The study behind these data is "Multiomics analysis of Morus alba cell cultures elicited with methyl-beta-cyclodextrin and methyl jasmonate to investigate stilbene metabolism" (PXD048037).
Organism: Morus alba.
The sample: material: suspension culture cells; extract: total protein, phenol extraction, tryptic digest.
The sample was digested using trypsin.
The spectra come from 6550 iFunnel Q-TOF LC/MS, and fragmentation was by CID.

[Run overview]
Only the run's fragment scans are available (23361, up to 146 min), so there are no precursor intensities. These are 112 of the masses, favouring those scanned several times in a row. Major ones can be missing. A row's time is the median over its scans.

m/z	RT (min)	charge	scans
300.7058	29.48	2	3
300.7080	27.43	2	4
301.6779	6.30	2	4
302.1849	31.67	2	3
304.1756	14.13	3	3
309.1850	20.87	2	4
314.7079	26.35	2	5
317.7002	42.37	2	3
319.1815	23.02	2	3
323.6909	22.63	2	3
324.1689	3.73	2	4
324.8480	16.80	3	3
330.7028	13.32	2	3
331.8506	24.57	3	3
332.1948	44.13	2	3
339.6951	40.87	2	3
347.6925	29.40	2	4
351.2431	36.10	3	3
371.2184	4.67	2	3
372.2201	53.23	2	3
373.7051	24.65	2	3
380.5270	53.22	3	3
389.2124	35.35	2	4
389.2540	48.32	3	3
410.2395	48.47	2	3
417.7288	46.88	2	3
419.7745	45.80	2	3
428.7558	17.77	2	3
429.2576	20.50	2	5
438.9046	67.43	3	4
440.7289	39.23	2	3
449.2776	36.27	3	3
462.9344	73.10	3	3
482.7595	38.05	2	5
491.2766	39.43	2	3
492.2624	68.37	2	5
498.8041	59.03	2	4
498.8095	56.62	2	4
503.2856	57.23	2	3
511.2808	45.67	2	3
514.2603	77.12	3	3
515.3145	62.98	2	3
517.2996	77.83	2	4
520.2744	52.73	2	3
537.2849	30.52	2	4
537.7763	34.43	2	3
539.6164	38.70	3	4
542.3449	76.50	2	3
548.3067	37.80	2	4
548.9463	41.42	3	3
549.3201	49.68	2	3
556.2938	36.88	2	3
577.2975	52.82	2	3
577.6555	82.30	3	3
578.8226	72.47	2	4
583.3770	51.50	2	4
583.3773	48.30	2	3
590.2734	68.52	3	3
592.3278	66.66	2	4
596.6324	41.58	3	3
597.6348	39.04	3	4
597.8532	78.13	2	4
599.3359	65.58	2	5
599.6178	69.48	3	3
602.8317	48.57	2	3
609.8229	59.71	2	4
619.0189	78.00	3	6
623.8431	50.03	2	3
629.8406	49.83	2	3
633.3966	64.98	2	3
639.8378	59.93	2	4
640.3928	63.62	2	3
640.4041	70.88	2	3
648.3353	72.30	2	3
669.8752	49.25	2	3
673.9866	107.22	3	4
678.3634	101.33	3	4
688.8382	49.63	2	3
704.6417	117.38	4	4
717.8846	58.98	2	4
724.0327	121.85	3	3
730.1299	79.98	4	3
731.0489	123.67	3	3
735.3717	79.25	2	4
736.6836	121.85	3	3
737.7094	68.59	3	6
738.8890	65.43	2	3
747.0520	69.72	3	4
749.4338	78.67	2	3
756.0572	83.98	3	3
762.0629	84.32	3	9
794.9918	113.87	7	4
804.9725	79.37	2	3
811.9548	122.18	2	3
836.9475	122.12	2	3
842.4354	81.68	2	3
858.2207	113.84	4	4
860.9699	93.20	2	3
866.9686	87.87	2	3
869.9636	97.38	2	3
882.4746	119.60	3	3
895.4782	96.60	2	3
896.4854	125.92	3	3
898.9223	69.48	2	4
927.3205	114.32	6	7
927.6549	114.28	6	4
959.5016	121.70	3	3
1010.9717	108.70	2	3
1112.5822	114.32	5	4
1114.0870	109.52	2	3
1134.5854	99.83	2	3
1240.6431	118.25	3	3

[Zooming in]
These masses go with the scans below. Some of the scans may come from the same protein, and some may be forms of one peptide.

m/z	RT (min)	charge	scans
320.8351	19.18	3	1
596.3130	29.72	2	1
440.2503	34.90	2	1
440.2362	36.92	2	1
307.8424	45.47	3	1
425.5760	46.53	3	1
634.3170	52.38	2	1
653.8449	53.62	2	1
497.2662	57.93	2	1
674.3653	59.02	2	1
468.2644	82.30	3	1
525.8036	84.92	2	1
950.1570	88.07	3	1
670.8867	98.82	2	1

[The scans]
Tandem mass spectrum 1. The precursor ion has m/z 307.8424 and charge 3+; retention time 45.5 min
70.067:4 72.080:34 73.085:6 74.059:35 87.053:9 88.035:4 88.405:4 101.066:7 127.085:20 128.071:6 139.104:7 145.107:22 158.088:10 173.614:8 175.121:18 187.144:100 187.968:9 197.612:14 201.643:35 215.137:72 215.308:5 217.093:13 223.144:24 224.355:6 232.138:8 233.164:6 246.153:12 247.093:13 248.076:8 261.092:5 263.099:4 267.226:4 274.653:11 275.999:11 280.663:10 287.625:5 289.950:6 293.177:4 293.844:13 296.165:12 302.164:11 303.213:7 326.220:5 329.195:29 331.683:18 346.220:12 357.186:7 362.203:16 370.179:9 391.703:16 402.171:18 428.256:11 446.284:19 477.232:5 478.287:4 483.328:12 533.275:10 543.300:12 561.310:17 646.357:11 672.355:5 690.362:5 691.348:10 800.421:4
Peptide matches: {"TIFDVK[Carbamyl]R": 0.90}
Protein: Luminal-binding protein 5 (L484_007819, W9RWI9, Morus notabilis)
Peak assignments: 187.14 is a2 | 215.14 is b2 | 74.06 is a1 | 72.08 is V immonium | 329.20 is y2-NH3 | 223.14 is y3²⁺ | 175.12 is y1 | 362.20 is b3 | 346.22 is y2 | 428.26 is y3-NH3 | 302.16 is prec-NH3³⁺ | 280.66 is y4²⁺ | 173.61 is y2²⁺ | 477.23 is b4 | 690.36 is y5-NH3

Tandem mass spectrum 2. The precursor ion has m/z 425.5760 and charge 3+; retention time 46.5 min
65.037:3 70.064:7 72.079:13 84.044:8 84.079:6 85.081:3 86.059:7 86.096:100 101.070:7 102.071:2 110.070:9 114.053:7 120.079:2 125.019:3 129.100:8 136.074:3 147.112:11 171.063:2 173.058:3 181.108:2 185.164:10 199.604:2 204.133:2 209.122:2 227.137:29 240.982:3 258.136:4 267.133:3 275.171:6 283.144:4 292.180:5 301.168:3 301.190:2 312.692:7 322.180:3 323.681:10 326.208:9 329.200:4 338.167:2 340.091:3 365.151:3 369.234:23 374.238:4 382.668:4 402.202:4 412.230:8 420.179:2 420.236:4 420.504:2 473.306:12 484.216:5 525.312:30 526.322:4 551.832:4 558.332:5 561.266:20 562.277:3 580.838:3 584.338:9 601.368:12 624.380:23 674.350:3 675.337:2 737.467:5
Peptide matches: {"DGKPYIQVNIK": 0.99}
Protein: Luminal-binding protein 5 (L484_007819, W9RWI9, Morus notabilis)
Peak assignments: 86.10 is L/I immonium | 561.27 is b5 | 72.08 is V immonium | 473.31 is y4 | 601.37 is y5 | 147.11 is y1 | 584.34 is y5-NH3 | 84.04 is Q-NH3 immonium | 70.06 is P immonium | 101.07 is Q immonium | 84.08 is K-NH3 immonium | 374.24 is y3 | 551.83 is y9²⁺ | 136.07 is Y immonium | 674.35 is b6 | 173.06 is b2 | 199.60 is b4²⁺ | 301.19 is y5²⁺

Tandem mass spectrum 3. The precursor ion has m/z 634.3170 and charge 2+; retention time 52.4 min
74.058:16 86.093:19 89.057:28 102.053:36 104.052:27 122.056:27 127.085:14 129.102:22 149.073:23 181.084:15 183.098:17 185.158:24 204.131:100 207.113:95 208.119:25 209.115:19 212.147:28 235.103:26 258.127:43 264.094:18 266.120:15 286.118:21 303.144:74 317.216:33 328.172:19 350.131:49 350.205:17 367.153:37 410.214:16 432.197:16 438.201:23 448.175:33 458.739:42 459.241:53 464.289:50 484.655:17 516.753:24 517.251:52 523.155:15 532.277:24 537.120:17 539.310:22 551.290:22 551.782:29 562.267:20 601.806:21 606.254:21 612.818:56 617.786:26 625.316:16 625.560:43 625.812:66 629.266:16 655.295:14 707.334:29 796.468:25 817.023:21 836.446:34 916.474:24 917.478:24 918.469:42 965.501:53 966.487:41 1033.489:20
Peptide matches: {"MK[Carbamyl]ETAEAFLGK": 0.90}
Protein: Luminal-binding protein 5 (L484_007819, W9RWI9, Morus notabilis)
Peak assignments: 204.13 is y2 | 303.14 is b2 | 625.81 is prec-NH3²⁺ | 965.50 is y9 | 464.29 is y4 | 102.05 is E immonium | 836.45 is y8 | 317.22 is y3 | 104.05 is M immonium | 129.10 is y1-H2O | 286.12 is b2-NH3 | 86.09 is L/I immonium | 432.20 is b3 | 410.21 is y8-NH3²⁺ | 625.32 is prec-H2O²⁺

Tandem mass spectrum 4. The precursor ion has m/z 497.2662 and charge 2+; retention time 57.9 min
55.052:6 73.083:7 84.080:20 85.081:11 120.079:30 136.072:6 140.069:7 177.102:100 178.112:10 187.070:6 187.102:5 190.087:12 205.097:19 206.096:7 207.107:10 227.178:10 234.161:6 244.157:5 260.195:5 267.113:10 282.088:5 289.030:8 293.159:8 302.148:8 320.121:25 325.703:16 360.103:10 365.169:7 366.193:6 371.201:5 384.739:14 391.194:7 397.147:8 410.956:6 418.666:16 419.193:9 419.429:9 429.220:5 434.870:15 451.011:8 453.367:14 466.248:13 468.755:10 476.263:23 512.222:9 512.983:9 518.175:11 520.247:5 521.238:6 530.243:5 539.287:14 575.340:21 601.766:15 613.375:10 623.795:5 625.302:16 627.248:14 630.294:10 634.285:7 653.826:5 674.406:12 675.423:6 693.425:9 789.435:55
Peptide matches: {"GFDVVDTIK": 0.99}
Protein: Peroxidase (L484_013984, W9QU60, Morus notabilis)
Peak assignments: 177.10 is a2 | 789.44 is y7 | 120.08 is F immonium | 320.12 is b3 | 575.34 is y5 | 84.08 is K-NH3 immonium | 205.10 is b2 | 674.41 is y6 | 468.76 is y8²⁺ | 419.19 is b4 | 391.19 is a4 | 260.20 is y2

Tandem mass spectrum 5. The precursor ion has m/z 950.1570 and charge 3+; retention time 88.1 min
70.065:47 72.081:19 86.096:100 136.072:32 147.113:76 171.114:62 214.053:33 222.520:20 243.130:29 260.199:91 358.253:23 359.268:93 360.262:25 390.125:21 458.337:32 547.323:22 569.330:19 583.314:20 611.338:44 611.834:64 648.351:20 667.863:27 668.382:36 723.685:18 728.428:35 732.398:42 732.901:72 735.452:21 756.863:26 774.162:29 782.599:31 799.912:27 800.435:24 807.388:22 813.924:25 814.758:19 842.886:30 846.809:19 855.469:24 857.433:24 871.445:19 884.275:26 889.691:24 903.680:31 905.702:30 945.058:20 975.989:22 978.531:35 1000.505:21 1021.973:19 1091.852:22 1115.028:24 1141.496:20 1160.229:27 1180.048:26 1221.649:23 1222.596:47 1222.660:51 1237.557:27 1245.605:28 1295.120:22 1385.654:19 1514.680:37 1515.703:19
Peptide matches: {"KPAHIFLDELGIEYDEQDNYVVIK": 0.90}
Protein: Thiamine thiazole synthase, chloroplastic (THI1, W9S2E9, Morus notabilis)
Peak assignments: 86.10 is L/I immonium | 359.27 is y3 | 260.20 is y2 | 147.11 is y1 | 732.90 is b13²⁺ 13C | 611.83 is b11²⁺ 13C | 1222.60 is y10 | 70.07 is P immonium | 611.34 is b11²⁺ | 732.40 is b13²⁺ | 1514.68 is y12 | 978.53 is y8 | 458.34 is y4 | 1245.61 is b21²⁺ | 813.92 is b14²⁺ | 1221.65 is b11 | 1295.12 is b22²⁺ | 735.45 is y6 | 1385.65 is y11 | 871.45 is b15²⁺ | 72.08 is V immonium

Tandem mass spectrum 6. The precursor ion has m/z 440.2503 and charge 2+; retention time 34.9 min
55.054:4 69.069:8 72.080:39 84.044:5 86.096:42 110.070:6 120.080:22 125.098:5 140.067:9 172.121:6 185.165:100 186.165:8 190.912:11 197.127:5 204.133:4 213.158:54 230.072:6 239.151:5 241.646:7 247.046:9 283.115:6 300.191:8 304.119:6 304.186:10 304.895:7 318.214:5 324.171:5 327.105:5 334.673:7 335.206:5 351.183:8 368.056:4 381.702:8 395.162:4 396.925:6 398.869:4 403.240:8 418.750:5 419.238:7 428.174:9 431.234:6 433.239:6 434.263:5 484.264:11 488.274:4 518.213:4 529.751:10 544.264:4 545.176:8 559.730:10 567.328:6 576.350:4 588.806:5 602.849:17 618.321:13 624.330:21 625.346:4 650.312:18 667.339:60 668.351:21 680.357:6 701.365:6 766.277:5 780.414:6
Peptide matches: no peptide assigned

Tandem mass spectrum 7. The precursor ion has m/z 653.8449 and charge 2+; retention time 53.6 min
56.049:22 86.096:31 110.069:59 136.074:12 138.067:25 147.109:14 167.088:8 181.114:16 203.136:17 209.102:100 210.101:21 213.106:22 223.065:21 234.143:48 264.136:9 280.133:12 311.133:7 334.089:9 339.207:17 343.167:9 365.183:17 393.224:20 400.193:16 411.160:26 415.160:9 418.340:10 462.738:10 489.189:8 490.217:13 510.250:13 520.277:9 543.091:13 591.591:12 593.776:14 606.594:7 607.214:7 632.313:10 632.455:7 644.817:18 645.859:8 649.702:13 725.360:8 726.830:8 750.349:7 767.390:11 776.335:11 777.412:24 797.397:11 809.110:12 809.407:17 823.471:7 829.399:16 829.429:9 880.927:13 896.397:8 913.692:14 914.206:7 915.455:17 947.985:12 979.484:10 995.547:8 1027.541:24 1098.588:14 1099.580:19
Peptide matches: {"HAALFTSTIMSK": 0.99}
Protein: Thiamine thiazole synthase, chloroplastic (THI1, W9S2E9, Morus notabilis)
Peak assignments: 209.10 is b2 | 110.07 is H immonium | 234.14 is y2 | 86.10 is L/I immonium | 1027.54 is y9 | 393.22 is b4 | 365.18 is y3 | 1098.59 is y10 | 767.39 is y7

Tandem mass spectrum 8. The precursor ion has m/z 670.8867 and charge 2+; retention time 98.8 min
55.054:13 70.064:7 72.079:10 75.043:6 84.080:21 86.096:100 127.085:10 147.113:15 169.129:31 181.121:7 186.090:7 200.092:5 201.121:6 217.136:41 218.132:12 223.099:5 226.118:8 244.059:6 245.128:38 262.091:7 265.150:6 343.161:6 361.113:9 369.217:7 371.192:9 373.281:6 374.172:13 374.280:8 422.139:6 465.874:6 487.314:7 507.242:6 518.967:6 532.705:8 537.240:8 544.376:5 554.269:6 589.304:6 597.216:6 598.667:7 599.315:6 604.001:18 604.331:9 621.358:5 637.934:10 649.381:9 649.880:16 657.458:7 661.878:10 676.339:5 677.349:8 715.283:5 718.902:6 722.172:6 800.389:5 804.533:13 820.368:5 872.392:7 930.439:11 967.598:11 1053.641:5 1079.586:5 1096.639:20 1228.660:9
Peptide matches: {"IMEYFIK[Carbamyl]LIK": 0.90}
Protein: Luminal-binding protein 5 (L484_007819, W9RWI9, Morus notabilis)
Peak assignments: 86.10 is L/I immonium | 217.14 is a2 | 245.13 is b2 | 84.08 is K-NH3 immonium | 1096.64 is y8 | 147.11 is y1 | 374.17 is b3 | 804.53 is y6 | 967.60 is y7 | 661.88 is prec-H2O²⁺ | 537.24 is b4 | 657.46 is y5 | 373.28 is y3 | 544.38 is y4

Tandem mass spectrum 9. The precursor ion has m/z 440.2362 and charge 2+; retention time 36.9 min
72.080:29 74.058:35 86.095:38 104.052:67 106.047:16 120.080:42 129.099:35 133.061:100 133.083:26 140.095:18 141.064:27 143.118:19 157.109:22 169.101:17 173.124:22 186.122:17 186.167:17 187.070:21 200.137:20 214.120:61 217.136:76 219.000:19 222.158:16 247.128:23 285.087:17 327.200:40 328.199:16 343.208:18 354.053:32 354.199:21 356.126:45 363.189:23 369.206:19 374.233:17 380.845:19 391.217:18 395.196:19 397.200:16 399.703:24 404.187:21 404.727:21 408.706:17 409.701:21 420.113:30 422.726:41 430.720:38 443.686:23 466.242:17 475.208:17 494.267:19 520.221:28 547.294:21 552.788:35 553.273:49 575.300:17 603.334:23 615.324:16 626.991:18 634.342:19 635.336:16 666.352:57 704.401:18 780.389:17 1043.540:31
Peptide matches: {"VNLSGSFR": 0.95}
Protein: a variant or close relative of AT-hook motif nuclear-localized protein (L484_022433, W9R2H5, Morus notabilis)
Peak assignments: 214.12 is b2 | 666.35 is y6 | 553.27 is y5 | 120.08 is F immonium | 327.20 is b3 | 86.10 is L/I immonium | 72.08 is V immonium | 157.11 is y1-H2O | 391.22 is y3-H2O | 780.39 is y7 | 466.24 is y4 | 186.12 is a2 | 397.20 is b4-NH3

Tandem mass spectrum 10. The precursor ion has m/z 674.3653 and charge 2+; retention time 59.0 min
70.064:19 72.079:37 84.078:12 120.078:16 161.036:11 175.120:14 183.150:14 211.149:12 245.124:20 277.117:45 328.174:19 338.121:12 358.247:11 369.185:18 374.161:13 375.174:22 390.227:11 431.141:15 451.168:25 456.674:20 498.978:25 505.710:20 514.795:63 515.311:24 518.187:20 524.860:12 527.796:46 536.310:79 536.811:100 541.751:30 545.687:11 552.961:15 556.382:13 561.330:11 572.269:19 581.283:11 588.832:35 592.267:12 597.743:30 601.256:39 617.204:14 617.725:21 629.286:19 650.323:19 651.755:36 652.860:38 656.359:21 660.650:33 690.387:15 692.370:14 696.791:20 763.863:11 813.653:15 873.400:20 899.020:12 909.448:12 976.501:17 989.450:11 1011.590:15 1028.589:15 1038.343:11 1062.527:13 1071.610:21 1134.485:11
Peptide matches: {"FEPIK[Carbamyl]ESIVSR": 0.35}
Protein: Thiamine thiazole synthase, chloroplastic (THI1, W9S2E9, Morus notabilis), if the peptide is right
Peak assignments: 536.81 is y9²⁺ 13C | 536.31 is y9²⁺ | 527.80 is y9-NH3²⁺ | 277.12 is b2 | 72.08 is V immonium | 1071.61 is y9 | 245.12 is y2-NH3 | 70.06 is P immonium | 690.39 is y6 | 175.12 is y1 | 561.33 is y5

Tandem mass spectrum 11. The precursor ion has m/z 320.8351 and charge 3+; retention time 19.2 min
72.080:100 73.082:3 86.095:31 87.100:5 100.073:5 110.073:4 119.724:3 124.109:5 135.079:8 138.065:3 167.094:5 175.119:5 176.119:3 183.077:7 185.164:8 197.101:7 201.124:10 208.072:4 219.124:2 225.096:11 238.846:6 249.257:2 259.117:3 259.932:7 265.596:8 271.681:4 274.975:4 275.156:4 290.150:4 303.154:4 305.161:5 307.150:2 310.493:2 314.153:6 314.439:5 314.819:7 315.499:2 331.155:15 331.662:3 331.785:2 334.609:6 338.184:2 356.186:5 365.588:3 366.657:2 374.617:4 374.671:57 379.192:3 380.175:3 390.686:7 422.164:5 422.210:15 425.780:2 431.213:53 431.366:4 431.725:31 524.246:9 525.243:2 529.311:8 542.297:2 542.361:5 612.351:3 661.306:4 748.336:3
Peptide matches: {"VLSHSFDR": 0.99}
Protein: Heat shock 70 kDa protein 15 (L484_026175, W9R6E1, Morus notabilis)
Peak assignments: 72.08 is V immonium | 374.67 is y6²⁺ | 431.21 is y7²⁺ | 86.10 is L/I immonium | 331.16 is y5²⁺ | 422.21 is y7-H2O²⁺ | 225.10 is int SH | 201.12 is int LS | 524.25 is y4 | 185.16 is a2 | 197.10 is int SH-CO | 175.12 is y1 | 87.10 is L/I immonium 13C | 661.31 is y5 | 110.07 is H immonium | 748.34 is y6 | 73.08 is V immonium 13C | 338.18 is int LSH

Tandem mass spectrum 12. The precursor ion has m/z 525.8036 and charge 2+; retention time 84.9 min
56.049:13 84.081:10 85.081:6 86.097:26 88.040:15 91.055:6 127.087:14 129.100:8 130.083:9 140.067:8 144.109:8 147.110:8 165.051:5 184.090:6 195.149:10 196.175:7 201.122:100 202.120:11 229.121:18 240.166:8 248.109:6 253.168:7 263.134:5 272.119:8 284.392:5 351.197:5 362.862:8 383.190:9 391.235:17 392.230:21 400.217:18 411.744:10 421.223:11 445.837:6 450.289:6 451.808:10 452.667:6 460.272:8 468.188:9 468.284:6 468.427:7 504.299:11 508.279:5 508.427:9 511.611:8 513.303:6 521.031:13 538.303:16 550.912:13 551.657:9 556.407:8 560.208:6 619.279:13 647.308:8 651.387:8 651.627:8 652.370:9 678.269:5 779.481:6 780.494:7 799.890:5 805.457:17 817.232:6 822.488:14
Peptide matches: {"DIK[Carbamyl]LFPFK": 0.90}
Protein: Luminal-binding protein 5 (L484_007819, W9RWI9, Morus notabilis)
Peak assignments: 201.12 is a2 | 86.10 is L/I immonium | 400.22 is b3 | 229.12 is b2 | 805.46 is y6-NH3 | 391.24 is y3 | 538.30 is y4 | 88.04 is a1 | 822.49 is y6 | 84.08 is K-NH3 immonium | 411.74 is y6²⁺ | 383.19 is b3-NH3 | 651.39 is y5 | 147.11 is y1 | 513.30 is b4 | 468.28 is y7²⁺

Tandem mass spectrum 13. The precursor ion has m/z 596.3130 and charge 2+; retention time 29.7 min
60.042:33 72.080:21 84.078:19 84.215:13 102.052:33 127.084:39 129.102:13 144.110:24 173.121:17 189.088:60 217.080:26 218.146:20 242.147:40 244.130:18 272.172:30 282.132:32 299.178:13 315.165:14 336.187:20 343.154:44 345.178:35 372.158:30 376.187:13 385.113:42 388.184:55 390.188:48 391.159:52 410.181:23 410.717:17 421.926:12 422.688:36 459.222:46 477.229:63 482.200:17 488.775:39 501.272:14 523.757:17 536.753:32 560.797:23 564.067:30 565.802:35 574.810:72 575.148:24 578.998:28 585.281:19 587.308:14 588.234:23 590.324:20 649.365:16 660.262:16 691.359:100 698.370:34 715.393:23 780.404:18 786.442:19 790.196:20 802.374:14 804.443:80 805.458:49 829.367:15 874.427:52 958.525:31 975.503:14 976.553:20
Peptide matches: {"SEK[Carbamyl]ITITNDK": 0.85}
Protein: Luminal-binding protein 5 (L484_007819, W9RWI9, Morus notabilis)
Peak assignments: 691.36 is y6 | 804.44 is y7 | 477.23 is y4 | 189.09 is a2 | 388.18 is b3 | 459.22 is y4-H2O | 698.37 is b6-NH3 | 958.53 is y8-NH3 | 217.08 is b2 | 715.39 is b6 | 590.32 is y5 | 786.44 is y7-H2O | 585.28 is b5-NH3 | 244.13 is y2-H2O | 501.27 is b4 | 587.31 is prec-H2O²⁺ | 376.19 is y3 | 129.10 is y1-H2O

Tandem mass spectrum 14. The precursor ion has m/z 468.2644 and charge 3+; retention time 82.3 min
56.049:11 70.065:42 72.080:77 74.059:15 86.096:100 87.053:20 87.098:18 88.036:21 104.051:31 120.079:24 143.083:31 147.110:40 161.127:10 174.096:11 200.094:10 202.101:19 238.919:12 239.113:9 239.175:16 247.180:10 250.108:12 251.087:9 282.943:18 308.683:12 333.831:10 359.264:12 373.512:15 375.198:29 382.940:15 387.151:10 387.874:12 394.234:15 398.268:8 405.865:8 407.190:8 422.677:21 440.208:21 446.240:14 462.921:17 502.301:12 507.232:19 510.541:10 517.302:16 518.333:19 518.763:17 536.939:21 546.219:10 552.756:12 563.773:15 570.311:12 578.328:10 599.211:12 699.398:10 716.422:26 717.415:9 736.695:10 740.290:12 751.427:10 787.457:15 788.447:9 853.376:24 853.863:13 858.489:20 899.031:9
Peptide matches: {"LFNAVAAEDLIVK": 0.90}
Protein: Thiamine thiazole synthase, chloroplastic (THI1, W9S2E9, Morus notabilis)
Peak assignments: 86.10 is L/I immonium | 72.08 is V immonium | 147.11 is y1 | 375.20 is b3 | 716.42 is y6 | 120.08 is F immonium | 858.49 is y8 | 87.10 is L/I immonium 13C | 394.23 is y7²⁺ | 787.46 is y7 | 446.24 is b4 | 359.26 is y3 | 699.40 is y6-NH3 | 387.15 is int AAED

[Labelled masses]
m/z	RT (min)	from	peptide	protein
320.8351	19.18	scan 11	VLSHSFDR	Heat shock 70 kDa protein 15 (W9R6E1)
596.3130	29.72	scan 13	SEK[Carbamyl]ITITNDK	Luminal-binding protein 5 (W9RWI9)
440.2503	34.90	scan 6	unlabelled	-
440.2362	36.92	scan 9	VNLSGSFR	a variant or close relative of AT-hook motif nuclear-localized protein (W9R2H5)
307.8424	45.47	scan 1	TIFDVK[Carbamyl]R	Luminal-binding protein 5 (W9RWI9)
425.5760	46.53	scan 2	DGKPYIQVNIK	Luminal-binding protein 5 (W9RWI9)
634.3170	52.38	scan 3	MK[Carbamyl]ETAEAFLGK	Luminal-binding protein 5 (W9RWI9)
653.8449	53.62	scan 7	HAALFTSTIMSK	THI1
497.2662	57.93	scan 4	GFDVVDTIK	Peroxidase (W9QU60)
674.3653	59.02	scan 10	FEPIK[Carbamyl]ESIVSR (only a guess)	THI1, if the peptide is right
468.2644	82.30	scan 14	LFNAVAAEDLIVK	THI1
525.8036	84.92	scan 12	DIK[Carbamyl]LFPFK	Luminal-binding protein 5 (W9RWI9)
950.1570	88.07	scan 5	KPAHIFLDELGIEYDEQDNYVVIK	THI1
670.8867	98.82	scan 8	IMEYFIK[Carbamyl]LIK	Luminal-binding protein 5 (W9RWI9)

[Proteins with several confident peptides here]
- Scans 1, 2, 3, 8, 12 and 13: 6 peptides of Luminal-binding protein 5 (L484_007819, W9RWI9, Morus notabilis). These scans cover residues 98-104, 118-125, 130-140, 160-170, 269-278 and 530-539 of its 667 residues.
- Scans 5, 7 and 14: 3 peptides of Thiamine thiazole synthase, chloroplastic (THI1, W9S2E9, Morus notabilis). These scans cover residues 140-175 and 184-196 of its 353 residues. Scan 10 may belong here too.